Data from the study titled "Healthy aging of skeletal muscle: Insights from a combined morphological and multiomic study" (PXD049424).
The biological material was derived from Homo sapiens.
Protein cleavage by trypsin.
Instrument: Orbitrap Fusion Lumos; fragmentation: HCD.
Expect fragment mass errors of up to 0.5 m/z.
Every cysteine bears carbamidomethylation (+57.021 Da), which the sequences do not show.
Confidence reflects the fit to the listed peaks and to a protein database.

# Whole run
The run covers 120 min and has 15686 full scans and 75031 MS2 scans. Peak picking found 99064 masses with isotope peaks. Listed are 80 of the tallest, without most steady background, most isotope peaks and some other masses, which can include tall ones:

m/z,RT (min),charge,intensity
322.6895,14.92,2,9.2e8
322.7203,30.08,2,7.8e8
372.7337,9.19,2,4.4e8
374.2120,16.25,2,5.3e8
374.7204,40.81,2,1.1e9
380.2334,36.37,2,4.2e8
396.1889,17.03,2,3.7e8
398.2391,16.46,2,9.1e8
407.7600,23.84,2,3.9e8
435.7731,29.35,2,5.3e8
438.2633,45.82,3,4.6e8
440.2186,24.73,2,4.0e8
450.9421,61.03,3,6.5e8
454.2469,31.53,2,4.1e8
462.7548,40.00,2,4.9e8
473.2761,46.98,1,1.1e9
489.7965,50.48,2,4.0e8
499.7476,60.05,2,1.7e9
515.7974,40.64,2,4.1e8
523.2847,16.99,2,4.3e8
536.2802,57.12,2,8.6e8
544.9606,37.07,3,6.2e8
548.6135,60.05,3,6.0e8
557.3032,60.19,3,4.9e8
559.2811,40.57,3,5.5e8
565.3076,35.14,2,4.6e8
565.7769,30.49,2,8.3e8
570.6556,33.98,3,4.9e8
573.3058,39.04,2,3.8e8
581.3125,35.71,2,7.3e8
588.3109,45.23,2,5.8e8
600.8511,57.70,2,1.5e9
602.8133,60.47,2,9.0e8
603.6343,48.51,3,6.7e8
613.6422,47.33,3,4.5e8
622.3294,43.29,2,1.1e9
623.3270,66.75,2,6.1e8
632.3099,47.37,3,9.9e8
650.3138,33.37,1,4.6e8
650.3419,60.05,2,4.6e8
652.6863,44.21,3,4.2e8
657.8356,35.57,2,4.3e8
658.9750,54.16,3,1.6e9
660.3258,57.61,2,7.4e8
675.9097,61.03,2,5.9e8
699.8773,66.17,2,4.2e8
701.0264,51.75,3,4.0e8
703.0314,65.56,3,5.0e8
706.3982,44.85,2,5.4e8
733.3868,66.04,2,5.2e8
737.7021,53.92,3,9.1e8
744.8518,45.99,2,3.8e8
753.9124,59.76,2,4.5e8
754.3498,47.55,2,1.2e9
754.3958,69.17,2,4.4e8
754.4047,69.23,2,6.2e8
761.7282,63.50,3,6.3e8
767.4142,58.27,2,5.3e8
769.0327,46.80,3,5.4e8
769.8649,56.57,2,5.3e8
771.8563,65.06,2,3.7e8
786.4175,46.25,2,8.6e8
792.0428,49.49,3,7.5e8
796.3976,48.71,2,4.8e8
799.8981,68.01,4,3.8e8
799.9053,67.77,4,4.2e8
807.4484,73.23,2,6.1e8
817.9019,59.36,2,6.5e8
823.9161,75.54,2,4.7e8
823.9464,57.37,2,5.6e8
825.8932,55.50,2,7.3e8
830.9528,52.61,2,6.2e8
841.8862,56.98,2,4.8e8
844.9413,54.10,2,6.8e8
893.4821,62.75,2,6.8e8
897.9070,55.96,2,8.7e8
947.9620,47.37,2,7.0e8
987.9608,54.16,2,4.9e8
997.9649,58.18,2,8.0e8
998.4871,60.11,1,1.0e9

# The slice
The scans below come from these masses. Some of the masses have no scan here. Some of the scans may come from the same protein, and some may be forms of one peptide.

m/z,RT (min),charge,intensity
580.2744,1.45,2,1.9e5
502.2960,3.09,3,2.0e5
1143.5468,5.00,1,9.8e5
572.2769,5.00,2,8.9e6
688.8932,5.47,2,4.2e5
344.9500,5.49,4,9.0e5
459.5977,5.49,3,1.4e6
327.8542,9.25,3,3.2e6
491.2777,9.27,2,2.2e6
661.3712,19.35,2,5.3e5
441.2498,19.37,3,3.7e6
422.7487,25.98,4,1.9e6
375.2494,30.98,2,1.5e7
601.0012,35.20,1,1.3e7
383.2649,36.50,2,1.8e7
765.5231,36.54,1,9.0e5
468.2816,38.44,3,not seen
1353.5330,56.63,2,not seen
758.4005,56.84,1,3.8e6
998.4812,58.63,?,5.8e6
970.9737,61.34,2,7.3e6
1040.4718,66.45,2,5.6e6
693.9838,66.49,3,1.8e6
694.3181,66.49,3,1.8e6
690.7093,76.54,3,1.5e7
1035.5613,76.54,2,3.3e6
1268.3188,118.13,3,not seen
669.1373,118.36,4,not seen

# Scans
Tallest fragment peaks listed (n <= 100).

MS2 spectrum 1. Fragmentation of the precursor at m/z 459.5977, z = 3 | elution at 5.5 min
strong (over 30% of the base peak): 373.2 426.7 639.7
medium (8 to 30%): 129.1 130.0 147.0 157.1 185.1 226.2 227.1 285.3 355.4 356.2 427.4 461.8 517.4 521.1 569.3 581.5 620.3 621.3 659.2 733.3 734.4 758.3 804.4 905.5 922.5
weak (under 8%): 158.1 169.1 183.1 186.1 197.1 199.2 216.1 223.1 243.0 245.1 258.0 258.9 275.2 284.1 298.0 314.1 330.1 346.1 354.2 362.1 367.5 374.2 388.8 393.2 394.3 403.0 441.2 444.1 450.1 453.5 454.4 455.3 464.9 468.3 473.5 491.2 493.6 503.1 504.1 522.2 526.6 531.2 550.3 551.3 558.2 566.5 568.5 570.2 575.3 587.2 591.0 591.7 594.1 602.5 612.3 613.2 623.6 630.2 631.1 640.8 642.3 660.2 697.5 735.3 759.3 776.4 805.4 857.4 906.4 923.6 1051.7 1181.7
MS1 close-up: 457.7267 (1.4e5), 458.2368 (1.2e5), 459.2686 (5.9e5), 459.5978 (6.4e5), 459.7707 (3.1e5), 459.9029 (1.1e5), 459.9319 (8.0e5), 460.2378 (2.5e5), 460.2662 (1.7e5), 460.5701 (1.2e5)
Proposed sequence: VPEEPKKPVPEK
Certainty: confident
Protein: Titin (TTN, Q8WZ42)
Peak assignments:
y11 2+ 639.7
y3 373.2
y11 3+ 426.7
y1-H2O 129.1
y8 922.5
y5 569.3
y1 147.0
y9-H2O 2+ 517.4
y5 2+ 285.3
b8 905.5
y8 2+ 461.8
y10 2+ 591.0
y3 13C 374.2
y9 1051.7
y8 13C 923.6
y6 697.5
a2 169.1
y5 13C 570.2
b2 197.1

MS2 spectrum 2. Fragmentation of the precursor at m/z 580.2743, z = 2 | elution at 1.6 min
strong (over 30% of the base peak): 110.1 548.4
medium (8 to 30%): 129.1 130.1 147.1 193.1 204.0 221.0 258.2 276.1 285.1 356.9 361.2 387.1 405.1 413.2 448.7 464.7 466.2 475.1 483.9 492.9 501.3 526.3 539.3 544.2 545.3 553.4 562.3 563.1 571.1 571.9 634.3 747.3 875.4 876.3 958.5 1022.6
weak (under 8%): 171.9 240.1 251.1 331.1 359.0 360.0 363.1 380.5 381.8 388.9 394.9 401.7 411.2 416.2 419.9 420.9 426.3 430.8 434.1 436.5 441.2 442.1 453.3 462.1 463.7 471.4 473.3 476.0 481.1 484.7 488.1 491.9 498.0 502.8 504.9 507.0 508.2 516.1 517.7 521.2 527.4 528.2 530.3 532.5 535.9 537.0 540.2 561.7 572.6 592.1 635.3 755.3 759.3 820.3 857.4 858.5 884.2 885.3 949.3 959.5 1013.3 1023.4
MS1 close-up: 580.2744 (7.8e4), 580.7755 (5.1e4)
Proposed sequence: HM[+15.9949]QITQEEK
Certainty: confident
Protein: Titin (TTN, Q8WZ42)
Peak assignments:
y1-H2O 129.1
y7 875.4
y1 147.1
b4 526.3
y2 276.1
b2 285.1
y8 1022.6
y2-H2O or y4-H2O 2+ 258.2
y5 634.3
y3 405.1
y6 747.3
y3-H2O 387.1
b3 413.2
y7 13C 876.3
b6 755.3
b4-H2O 508.2
y7-H2O 857.4
y5 13C 635.3
b8 1013.3
b4 13C 527.4
y8 13C 1023.4

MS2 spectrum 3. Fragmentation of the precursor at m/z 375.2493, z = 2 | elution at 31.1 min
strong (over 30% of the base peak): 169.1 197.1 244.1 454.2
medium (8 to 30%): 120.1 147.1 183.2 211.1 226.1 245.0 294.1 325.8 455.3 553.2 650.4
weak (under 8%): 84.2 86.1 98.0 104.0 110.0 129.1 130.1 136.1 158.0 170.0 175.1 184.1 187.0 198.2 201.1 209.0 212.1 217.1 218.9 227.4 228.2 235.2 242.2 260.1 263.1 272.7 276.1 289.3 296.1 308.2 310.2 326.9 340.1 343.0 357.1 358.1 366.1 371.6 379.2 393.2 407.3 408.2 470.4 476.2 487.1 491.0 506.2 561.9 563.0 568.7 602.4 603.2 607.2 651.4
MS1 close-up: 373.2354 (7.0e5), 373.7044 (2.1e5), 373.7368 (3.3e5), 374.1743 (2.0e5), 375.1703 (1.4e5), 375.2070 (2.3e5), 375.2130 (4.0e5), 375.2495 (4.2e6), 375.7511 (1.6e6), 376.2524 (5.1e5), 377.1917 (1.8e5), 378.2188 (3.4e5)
Proposed sequence: VPVPIPK
Certainty: confident
Protein: Titin (TTN, Q8WZ42)
Peak assignments:
y2 244.1
y4 454.2
a2 169.1
b2 197.1
y4 13C 455.3
y6 650.4
y6 2+ 325.8
y5 553.2
y1 147.1
y2-H2O 226.1
y1-H2O 129.1
Imm-L/I 86.1
y6 13C 651.4
y3 357.1

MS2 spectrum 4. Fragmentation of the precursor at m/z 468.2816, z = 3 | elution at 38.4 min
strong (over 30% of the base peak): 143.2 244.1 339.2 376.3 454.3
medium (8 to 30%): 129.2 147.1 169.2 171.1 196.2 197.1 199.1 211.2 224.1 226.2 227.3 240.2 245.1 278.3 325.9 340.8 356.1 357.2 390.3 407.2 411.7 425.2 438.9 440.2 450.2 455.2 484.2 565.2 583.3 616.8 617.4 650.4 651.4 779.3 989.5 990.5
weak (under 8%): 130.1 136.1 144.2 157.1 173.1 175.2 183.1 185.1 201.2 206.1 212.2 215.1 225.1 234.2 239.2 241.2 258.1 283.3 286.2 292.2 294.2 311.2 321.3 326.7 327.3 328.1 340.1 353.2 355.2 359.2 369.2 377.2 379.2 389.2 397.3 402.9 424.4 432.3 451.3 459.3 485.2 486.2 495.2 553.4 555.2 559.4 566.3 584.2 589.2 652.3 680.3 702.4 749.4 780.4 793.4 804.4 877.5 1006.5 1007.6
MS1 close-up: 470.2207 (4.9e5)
Against scan 3, the neutral mass is about 653.34 Da heavier. The peaks in common include scan 3's y1, y2, y4, y5, y6 and y6 2+.
Proposed sequence: AVPEEKVPVPIPK
Certainty: confident
Protein: Titin (TTN, Q8WZ42)
Peak assignments:
y2 244.1
a2 143.2
y4 454.3
y3-H2O 339.2
y6 650.4
y11 3+ 411.7
b2 171.1
y6 2+ 325.9
y2-H2O 226.2
y4 13C 455.2
y6 13C 651.4
y11 2+ 616.8
a3 240.2
y1 147.1
y7 749.4
y9 1006.5
b4 397.3
y5 553.4
y9 13C 1007.6
y8 877.5

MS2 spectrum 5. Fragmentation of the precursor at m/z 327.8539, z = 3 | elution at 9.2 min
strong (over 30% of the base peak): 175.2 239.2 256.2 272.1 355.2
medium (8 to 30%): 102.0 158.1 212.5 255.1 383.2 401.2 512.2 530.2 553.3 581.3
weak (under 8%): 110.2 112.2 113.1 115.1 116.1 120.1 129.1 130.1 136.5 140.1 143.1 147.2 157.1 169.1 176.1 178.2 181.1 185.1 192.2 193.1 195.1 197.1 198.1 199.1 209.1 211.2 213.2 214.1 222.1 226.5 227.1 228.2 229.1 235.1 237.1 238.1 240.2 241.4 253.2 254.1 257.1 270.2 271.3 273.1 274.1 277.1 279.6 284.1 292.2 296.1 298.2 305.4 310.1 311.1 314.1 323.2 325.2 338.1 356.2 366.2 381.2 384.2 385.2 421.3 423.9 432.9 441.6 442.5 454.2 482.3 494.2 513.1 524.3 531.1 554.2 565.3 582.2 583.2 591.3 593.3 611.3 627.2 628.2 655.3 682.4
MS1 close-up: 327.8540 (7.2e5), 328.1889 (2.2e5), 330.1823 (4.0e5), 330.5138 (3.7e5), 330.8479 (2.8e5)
Proposed sequence: VRVPEEPR
Certainty: confident
Protein: Titin (TTN, Q8WZ42)
Peak assignments:
y2 272.1
b3 355.2
b2 256.2
b2-NH3 239.2
y1 175.2
b5 581.3
a5 553.3
y2-NH3 255.1
y4-H2O 512.2
y4 530.2
y3-H2O 383.2
y3 401.2
y1-NH3 158.1
b3 13C 356.2
b5 13C 582.2
y5 627.2
y4-H2O 13C 513.1
y5 2+ 314.1
y4 13C 531.1
y5 13C 628.2

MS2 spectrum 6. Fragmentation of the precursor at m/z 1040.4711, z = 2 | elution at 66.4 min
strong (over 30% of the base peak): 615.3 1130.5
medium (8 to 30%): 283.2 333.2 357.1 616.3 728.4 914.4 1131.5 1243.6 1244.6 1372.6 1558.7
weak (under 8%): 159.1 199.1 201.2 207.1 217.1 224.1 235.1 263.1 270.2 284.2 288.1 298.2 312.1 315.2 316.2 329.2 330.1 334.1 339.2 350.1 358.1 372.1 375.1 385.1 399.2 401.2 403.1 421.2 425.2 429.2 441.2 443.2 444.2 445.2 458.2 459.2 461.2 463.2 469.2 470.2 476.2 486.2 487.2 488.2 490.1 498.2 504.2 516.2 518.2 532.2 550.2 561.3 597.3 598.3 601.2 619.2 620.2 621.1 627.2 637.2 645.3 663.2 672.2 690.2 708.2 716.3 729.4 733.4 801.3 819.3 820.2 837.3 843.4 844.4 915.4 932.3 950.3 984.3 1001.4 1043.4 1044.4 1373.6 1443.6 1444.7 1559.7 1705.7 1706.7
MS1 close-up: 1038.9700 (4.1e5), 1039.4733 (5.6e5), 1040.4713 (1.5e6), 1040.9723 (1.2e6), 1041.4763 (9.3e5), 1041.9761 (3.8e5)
Proposed sequence: ESASFDAEISEADIPGQWK
Certainty: probable
Protein: Titin (TTN, Q8WZ42)
Peak assignments:
y5 615.3
y10 1130.5
y5 13C 616.3
y6 728.4
y11 1243.6
y10 13C 1131.5
y8 914.4
y12 1372.6
y2 333.2
y11 13C 1244.6
b4-H2O 357.1
y14 1558.7
y9 1043.4
b7-H2O 690.2
y13 1443.6
y7 843.4
y12 13C 1373.6
b6-H2O 619.2
y2-NH3 316.2
b8-H2O 819.3
b3-H2O 270.2
y6 13C 729.4
y13 13C 1444.7
y5-NH3 598.3
y4 518.2
b3 288.1
y14 13C 1559.7
y5-H2O 597.3
b5-H2O 504.2
y3-NH3 444.2
b8 837.3
b4 375.1
y8 13C 915.4
b2-H2O 199.1
y9 13C 1044.4
b2 217.1
y3 461.2
y15 1705.7
b6 637.2
y15 13C 1706.7
y7 13C 844.4
Imm-W 159.1
b7 708.2
y2-H2O 315.2
y3-H2O 443.2
b9 950.3
b9-H2O 932.3

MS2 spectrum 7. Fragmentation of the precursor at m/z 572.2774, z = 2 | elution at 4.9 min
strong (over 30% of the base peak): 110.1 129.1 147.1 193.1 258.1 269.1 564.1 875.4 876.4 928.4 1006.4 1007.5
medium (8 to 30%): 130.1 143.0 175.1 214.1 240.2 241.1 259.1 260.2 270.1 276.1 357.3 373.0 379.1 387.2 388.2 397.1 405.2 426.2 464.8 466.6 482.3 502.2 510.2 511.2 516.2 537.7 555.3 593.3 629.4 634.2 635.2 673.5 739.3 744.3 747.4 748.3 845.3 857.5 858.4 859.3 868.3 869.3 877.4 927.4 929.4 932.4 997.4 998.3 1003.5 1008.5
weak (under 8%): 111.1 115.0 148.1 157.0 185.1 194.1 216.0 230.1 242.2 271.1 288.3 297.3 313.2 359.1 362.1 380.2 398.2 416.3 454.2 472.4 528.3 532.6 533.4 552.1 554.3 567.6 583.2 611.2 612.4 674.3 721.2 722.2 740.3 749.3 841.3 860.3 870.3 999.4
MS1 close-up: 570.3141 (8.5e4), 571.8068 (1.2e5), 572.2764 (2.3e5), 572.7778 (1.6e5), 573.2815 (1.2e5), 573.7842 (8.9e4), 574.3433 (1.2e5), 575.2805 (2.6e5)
Against scan 2, this peptide measures about 15.99 Da lighter. Shared peaks include that scan's y1, y2, y3, y5, y6 and y7. Shifted by that mass: scan 2's b2 to 269.1, b3 to 397.1, b4 to 510.2, b6 to 739.3, b8 to 997.4.
Proposed sequence: HMQITQEEK
Certainty: confident
Protein: Titin (TTN, Q8WZ42)
Peak assignments:
b2 269.1
y1-H2O 129.1
y8 1006.4
precursor-NH3 2+ 564.1
y1 147.1
y7 875.4
y2-H2O or y4-H2O 2+ 258.1
y7-NH3 858.4
y2 276.1
b3-H2O 379.1
y6 747.4
a2 241.1
y5 634.2
b4 510.2
b7 868.3
y3-H2O 387.2
y4-NH3 516.2
b6 739.3
b3 397.1
b8 997.4
y5 13C 635.2
y6 13C 748.3
a4 482.3
b5-H2O 593.3
y3 405.2
b6 13C 740.3
a5 583.2
b5 611.2
b6-H2O 721.2

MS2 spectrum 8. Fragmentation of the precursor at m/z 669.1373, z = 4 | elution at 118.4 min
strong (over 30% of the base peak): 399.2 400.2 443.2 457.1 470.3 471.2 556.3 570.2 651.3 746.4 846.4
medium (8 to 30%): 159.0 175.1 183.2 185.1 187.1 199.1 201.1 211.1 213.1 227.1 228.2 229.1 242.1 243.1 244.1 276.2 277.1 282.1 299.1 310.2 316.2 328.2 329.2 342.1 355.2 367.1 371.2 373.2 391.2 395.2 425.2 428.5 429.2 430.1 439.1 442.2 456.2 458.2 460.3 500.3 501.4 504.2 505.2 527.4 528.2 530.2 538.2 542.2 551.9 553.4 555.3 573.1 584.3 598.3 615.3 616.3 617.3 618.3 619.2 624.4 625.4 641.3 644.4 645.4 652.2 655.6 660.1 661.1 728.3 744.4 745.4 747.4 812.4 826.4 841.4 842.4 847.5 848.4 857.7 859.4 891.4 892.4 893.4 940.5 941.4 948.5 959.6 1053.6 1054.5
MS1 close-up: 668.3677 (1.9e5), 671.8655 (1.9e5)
Proposed sequence: VKLDQAGEVLYQALNAITTAILTVK isolated at M+1
Certainty: confident
Protein: Titin (TTN, Q8WZ42)
Peak assignments:
a5 or y5-NH3 556.3
y8 846.4
b9 2+ 471.2
y4-NH3 443.2
y8 13C 847.5
b16 2+ 857.7
y7 745.4
y6 644.4
b8 841.4
b9 940.5
y4 460.3
b10 1053.6
b5 584.3
b4 456.2
b9 13C 941.4
b10 2+ 527.4
y9 959.6
b8 13C 842.4

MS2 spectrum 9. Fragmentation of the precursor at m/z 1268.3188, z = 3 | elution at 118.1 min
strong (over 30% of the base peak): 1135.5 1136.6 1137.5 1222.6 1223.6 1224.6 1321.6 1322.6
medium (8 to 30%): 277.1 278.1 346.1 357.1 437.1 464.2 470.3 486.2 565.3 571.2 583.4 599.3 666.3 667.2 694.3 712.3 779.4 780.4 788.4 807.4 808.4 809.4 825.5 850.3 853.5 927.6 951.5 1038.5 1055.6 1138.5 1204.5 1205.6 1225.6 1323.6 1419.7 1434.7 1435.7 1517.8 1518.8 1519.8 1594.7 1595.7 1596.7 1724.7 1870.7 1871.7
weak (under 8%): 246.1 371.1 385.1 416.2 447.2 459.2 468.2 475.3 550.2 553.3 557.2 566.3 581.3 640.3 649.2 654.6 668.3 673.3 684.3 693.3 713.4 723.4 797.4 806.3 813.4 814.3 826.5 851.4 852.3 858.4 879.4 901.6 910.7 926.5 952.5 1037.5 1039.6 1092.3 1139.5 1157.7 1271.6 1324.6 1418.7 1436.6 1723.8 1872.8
Proposed sequence: EIKDIILTESEFVGSSAIFECLVSPSTAITTWMK
Certainty: probable
Protein: Titin (TTN, Q8WZ42)
Peak assignments:
y11 1222.6
y11 13C 1223.6
y10 1135.5
y10 13C 1136.6
y12 1321.6
y12 13C 1322.6
y5 666.3
y4 565.3
y6 779.4
y13 13C 1435.7
y13 1434.7
y3 464.2
y2 278.1
b6 712.3
b7 825.5
y16 13C 1871.7
b5 599.3
b13 13C 1518.8
y14 1594.7
b7-NH3 808.4
y15 13C 1724.7
y6 13C 780.4
b13 1517.8
b14 2+ 788.4
y7 850.3
b7-H2O 807.4
b6-H2O 694.3
b9 1055.6
y9 1038.5
y11-H2O 1204.5
y16 1870.7
y8 951.5
b4 486.2
y5-NH3 649.2
b17-H2O 2+ 901.6
b11 1271.6
y4 13C 566.3
y15 1723.8
b7 13C 826.5
b17 2+ 910.7
b8 926.5
b12 1418.7
b6 13C 713.4
b4-H2O 468.2
b5-H2O 581.3
y9 13C 1039.6
y8 13C 952.5
b3 371.1
y3-NH3 447.2
b9-H2O 1037.5

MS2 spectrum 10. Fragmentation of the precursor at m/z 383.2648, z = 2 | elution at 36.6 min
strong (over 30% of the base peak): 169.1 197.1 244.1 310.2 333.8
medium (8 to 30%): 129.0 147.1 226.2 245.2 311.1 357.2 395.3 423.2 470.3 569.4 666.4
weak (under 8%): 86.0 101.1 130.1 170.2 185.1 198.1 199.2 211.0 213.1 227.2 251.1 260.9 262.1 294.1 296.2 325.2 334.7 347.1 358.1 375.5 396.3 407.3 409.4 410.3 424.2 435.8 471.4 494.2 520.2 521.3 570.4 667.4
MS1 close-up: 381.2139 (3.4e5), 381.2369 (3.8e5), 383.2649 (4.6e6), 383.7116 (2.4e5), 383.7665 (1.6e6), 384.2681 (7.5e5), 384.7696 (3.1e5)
Proposed sequence: VPVLIPK
Certainty: confident
Protein: Titin (TTN, Q8WZ42)
Peak assignments:
y2 244.1
y6 2+ 333.8
a2 169.1
b2 197.1
y4 470.3
y5 569.4
y2-H2O 226.2
y6 666.4
y3 357.2
y1-H2O 129.0
y1 147.1
y5 13C 570.4
y6 13C 667.4
y4 13C 471.4
b4 409.4
Imm-L/I 86.0
y3 13C 358.1
b3 296.2
b4 13C 410.3

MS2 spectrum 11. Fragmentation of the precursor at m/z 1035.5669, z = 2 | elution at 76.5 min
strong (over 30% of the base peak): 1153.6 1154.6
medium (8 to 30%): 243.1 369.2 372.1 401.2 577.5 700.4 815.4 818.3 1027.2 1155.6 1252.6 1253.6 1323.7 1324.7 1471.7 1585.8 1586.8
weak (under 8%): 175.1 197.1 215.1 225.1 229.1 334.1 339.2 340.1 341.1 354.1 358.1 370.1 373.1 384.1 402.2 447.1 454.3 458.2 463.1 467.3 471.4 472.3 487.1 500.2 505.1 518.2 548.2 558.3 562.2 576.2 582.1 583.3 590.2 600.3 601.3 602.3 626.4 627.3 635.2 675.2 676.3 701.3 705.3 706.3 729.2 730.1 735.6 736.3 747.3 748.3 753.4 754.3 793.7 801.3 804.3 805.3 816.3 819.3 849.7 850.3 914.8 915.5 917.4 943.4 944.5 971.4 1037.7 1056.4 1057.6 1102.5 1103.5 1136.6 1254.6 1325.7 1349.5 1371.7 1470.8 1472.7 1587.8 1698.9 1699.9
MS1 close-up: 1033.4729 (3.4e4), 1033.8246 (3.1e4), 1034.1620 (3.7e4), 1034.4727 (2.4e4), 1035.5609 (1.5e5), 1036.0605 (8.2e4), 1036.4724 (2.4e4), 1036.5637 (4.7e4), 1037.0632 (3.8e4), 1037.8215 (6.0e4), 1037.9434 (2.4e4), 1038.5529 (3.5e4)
Proposed sequence: EIELDFAVPLKDVTVPER
Certainty: probable
Protein: Titin (TTN, Q8WZ42)
Peak assignments:
y10 1153.6
y11 1252.6
y3 401.2
y6 700.4
y11 13C 1253.6
y12 1323.7
y14 13C 1586.8
b3 372.1
b7 818.3
b2 243.1
y14 1585.8
y7 815.4
y10 2+ 577.5
a2 215.1
b2-H2O 225.1
b5-H2O 582.1
y5 601.3
b5 600.3
y6 13C 701.3
y1 175.1
y13 1470.8
b3-H2O 354.1
y3 13C 402.2
y7 13C 816.3
y10-NH3 1136.6
b8 917.4
b6 747.3
b6-H2O 729.2
y3-NH3 384.1
y8 943.4
b4-H2O 467.3
y5 13C 602.3
b6 13C 748.3
y8 13C 944.5
y15 1698.9
y4 500.2

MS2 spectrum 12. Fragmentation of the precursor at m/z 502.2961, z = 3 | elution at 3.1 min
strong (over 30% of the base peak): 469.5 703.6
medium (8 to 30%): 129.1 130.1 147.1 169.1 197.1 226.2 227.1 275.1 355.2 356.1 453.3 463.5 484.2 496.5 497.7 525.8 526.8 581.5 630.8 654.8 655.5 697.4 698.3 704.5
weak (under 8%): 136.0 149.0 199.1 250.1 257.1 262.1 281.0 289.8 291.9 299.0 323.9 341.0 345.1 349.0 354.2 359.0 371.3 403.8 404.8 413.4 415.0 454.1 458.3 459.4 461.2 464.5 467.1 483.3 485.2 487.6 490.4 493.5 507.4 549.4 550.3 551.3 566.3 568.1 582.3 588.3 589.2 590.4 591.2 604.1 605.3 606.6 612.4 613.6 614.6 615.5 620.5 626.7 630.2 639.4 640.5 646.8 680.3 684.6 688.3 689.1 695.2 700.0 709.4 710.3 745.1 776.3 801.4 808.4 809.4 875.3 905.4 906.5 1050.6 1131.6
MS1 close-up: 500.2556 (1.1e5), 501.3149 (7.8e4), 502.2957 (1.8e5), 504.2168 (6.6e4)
Against scan 1, this peptide measures about 128.10 Da heavier. Recurring here: that scan's b2, b8 and y1. Shifted by that mass, divided by the ion's charge: scan 1's y5 to 697.4 (y6 here), y8 to 1050.6 (y9 here), y8 2+ to 525.8 (y9 2+ here), y10 2+ to 654.8 (y11 2+ here), y11 2+ to 703.6 (y12 2+ here).
Proposed sequence: VPEEPKKPVPEKK
Certainty: confident
Protein: Titin (TTN, Q8WZ42)
Peak assignments:
y12 3+ 469.5
y12 2+ 703.6
y1-H2O 129.1
y6 697.4
y1 147.1
precursor-H2O 3+ 496.5
y10-H2O 2+ 581.5
y2 275.1
y11 2+ 654.8
y9 2+ 525.8
b2 197.1
a2 169.1
y4-NH3 484.2
b8 2+ 453.3
y6 13C 698.3
b8 905.4
b7 808.4
y9 1050.6
y4-H2O 483.3
b7 13C 809.4
b8 13C 906.5

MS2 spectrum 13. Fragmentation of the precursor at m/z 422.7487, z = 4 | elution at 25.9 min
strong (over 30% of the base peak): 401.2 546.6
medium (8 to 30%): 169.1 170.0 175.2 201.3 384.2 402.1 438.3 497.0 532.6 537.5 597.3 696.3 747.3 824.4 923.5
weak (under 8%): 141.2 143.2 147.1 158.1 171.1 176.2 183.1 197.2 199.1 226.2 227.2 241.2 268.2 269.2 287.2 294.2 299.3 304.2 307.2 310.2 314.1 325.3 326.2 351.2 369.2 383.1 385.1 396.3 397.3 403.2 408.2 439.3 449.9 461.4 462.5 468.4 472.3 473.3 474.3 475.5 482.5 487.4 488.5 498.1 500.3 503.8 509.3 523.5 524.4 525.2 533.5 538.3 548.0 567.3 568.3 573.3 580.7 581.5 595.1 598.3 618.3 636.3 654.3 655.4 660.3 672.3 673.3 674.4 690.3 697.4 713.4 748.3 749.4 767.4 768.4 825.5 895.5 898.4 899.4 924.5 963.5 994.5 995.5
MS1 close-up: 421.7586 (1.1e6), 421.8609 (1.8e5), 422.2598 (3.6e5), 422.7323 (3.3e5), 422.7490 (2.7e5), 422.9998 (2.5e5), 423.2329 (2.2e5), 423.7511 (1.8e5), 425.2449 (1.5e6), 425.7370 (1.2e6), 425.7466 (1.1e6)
Proposed sequence: KPVLEEKPAVPVPER
Certainty: confident
Protein: Titin (TTN, Q8WZ42)
Peak assignments:
y3 401.2
b10 2+ 546.6
y1 175.2
y3 13C 402.1
y9 2+ or b9 2+ 497.0
y3 2+ 201.3
y5 597.3
b4 438.3
b6 or y6 696.3
y3-NH3 or y7 2+ 384.2
b10-H2O 2+ 537.5
b7 824.4
b3 325.3
y2 304.2
b5 567.3
b2 226.2
b7 13C 825.5
y4 500.3
y7 767.4
y5 13C 598.3
b5 13C 568.3
y7 13C 768.4

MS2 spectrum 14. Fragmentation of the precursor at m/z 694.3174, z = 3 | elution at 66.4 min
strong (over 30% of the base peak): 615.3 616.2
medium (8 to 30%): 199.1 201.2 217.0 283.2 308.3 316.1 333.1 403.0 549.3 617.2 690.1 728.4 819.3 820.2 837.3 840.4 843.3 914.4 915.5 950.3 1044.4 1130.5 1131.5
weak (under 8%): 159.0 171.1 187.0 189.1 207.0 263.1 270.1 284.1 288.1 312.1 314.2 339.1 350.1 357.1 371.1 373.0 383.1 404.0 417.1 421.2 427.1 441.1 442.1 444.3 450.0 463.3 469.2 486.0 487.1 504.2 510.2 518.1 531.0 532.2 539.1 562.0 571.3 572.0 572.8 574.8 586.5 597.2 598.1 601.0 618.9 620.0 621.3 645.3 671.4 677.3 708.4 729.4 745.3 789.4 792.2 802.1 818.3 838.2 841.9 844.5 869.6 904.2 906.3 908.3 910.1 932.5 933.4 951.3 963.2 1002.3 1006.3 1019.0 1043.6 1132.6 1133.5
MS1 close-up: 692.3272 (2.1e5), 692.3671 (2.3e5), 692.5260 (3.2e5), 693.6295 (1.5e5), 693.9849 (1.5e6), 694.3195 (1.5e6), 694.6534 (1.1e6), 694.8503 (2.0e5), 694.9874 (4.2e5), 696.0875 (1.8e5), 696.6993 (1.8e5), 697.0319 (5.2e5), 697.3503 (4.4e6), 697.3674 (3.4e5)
Proposed sequence: ESASFDAEISEADIPGQWK isolated at M+1
Certainty: possible
Protein: Titin (TTN, Q8WZ42), if the peptide is right
Peak assignments:
y5 615.3
y5 13C 616.2
y10 1130.5
y7 843.3
y8 914.4
b2 217.0
y6 728.4
b8 837.3
y10 13C 1131.5
y2-NH3 316.1
b8-H2O 819.3
y2 333.1
y8 13C 915.5
y5 2+ 308.3
b9 950.3
y4 518.1
y6 13C 729.4
y7 13C 844.5
Imm-W 159.0
b8 13C 838.2
b3 288.1
b9 13C 951.3

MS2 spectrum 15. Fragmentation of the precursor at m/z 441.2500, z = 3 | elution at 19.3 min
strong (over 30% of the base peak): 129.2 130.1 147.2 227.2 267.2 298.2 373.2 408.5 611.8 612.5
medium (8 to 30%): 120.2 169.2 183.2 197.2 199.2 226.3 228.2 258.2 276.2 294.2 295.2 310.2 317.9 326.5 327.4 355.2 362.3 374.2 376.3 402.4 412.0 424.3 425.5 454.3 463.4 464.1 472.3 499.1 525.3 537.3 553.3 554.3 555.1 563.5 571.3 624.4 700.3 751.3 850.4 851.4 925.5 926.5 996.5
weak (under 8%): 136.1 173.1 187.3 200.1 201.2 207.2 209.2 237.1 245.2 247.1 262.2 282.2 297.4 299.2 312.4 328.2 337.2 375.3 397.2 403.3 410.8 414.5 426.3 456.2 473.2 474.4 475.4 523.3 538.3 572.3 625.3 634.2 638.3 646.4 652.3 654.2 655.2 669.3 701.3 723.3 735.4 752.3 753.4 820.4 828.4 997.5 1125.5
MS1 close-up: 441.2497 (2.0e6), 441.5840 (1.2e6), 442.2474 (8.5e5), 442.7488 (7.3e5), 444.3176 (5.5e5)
Proposed sequence: VPEAPKEVVPEK
Certainty: confident
Protein: Titin (TTN, Q8WZ42)
Peak assignments:
y3 373.2
y1 147.2
y11 3+ 408.5
y1-H2O 129.2
y11 2+ 611.8
a3 298.2
y9 2+ 499.1
b8 850.4
y5-H2O 553.3
y8 925.5
y8 2+ 463.4
y3 13C 374.2
y4 472.3
y2 276.2
y10 2+ 563.5
b7 751.3
b8 13C 851.4
b7 2+ 376.3
y6 700.3
y8 13C 926.5
y9 996.5
y5 571.3
a2 169.2
y8-H2O 2+ or y4-H2O 454.3
y3-H2O 355.2
b2 197.2
y9 13C 997.5
y4 13C 473.2
b7 13C 752.3
y5 13C 572.3
y6 13C 701.3
y10 1125.5
b4 397.2
y7 828.4

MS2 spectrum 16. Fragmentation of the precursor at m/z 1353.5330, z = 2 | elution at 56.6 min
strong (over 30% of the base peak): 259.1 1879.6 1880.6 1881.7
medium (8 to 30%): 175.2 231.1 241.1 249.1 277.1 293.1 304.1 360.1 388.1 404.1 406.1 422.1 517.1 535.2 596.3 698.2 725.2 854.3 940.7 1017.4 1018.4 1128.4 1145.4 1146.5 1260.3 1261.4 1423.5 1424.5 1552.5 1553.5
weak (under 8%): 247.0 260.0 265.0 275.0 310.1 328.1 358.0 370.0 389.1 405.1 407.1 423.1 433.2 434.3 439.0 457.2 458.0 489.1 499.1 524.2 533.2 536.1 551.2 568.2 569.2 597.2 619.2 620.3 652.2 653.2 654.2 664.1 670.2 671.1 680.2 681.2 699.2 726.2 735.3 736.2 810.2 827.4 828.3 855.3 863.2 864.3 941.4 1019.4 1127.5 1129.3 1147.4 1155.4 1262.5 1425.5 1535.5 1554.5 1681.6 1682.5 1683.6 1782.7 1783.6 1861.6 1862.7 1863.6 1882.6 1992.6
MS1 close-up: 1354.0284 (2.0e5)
Proposed sequence: EFEEYEPTEEYDQYEEYEER
Certainty: confident
Protein: Titin (TTN, Q8WZ42)
Peak assignments:
y14 1879.6
b2-H2O 259.1
y8 1145.4
b3-H2O 388.1
y10 13C 1424.5
y10 1423.5
y9 1260.3
y9 13C 1261.4
b2 277.1
y11 1552.5
b4-H2O 517.1
b3 406.1
y6 854.3
y7 1017.4
y11 13C 1553.5
y14 2+ 940.7
y5 725.2
b4 535.2
y4 596.3
a2 249.1
y2 304.1
y8-NH3 1128.4
y1 175.2
b5 698.2
y3 433.2
b6 827.4
y14-NH3 1862.7
b5-H2O 680.2
y6 13C 855.3
y12 13C 1682.5
y4 13C 597.2
b4 13C 536.1
y12 1681.6
a5 670.2
y5 13C 726.2
y8-NH3 13C 1129.3
y11-NH3 1535.5
b5 13C 699.2
y14-H2O 1861.6
b3 13C 407.1
b6 13C 828.3
y14-NH3 13C 1863.6
b6-NH3 810.2
y13 1782.7
y8-H2O 1127.5

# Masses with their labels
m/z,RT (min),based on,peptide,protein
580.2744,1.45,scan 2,HM[+15.9949]QITQEEK,TTN
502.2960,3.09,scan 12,VPEEPKKPVPEKK,TTN
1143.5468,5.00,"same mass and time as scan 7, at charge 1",HMQITQEEK,TTN
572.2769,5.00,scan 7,HMQITQEEK,TTN
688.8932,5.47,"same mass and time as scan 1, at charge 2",VPEEPKKPVPEK,TTN
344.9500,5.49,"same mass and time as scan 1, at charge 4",VPEEPKKPVPEK,TTN
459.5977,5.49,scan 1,VPEEPKKPVPEK,TTN
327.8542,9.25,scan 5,VRVPEEPR,TTN
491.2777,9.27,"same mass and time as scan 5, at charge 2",VRVPEEPR,TTN
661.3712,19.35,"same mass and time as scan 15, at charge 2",VPEAPKEVVPEK,TTN
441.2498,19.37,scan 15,VPEAPKEVVPEK,TTN
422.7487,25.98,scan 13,KPVLEEKPAVPVPER,TTN
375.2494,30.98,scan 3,VPVPIPK,TTN
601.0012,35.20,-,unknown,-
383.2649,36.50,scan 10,VPVLIPK,TTN
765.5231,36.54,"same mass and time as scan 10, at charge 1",VPVLIPK,TTN
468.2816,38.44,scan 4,AVPEEKVPVPIPK,TTN
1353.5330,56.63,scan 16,EFEEYEPTEEYDQYEEYEER,TTN
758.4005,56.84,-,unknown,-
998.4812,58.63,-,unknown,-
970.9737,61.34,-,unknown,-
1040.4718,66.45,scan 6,ESASFDAEISEADIPGQWK,TTN
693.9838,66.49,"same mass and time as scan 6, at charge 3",ESASFDAEISEADIPGQWK,TTN
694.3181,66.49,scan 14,ESASFDAEISEADIPGQWK isolated at M+1 (only a guess),"TTN, if the peptide is right"
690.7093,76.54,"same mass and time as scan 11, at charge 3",EIELDFAVPLKDVTVPER,TTN
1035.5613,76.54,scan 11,EIELDFAVPLKDVTVPER,TTN
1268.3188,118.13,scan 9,EIKDIILTESEFVGSSAIFECLVSPSTAITTWMK,TTN
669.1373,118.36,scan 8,VKLDQAGEVLYQALNAITTAILTVK isolated at M+1,TTN

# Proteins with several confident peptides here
- Scans 1, 2, 3, 4, 5, 6, 7, 8, 9, 10, 11, 12, 13, 15 and 16: 14 peptides of Titin (TTN, Q8WZ42). These scans cover residues 10535-10547, 10567-10575, 10682-10701, 10745-10757, 10916-10922, 11409-11416, 11452-11463, 11708-11722, 12047-12080, 12339-12357 and 12385-12427 of its 34350 residues. Scan 14 may belong here too.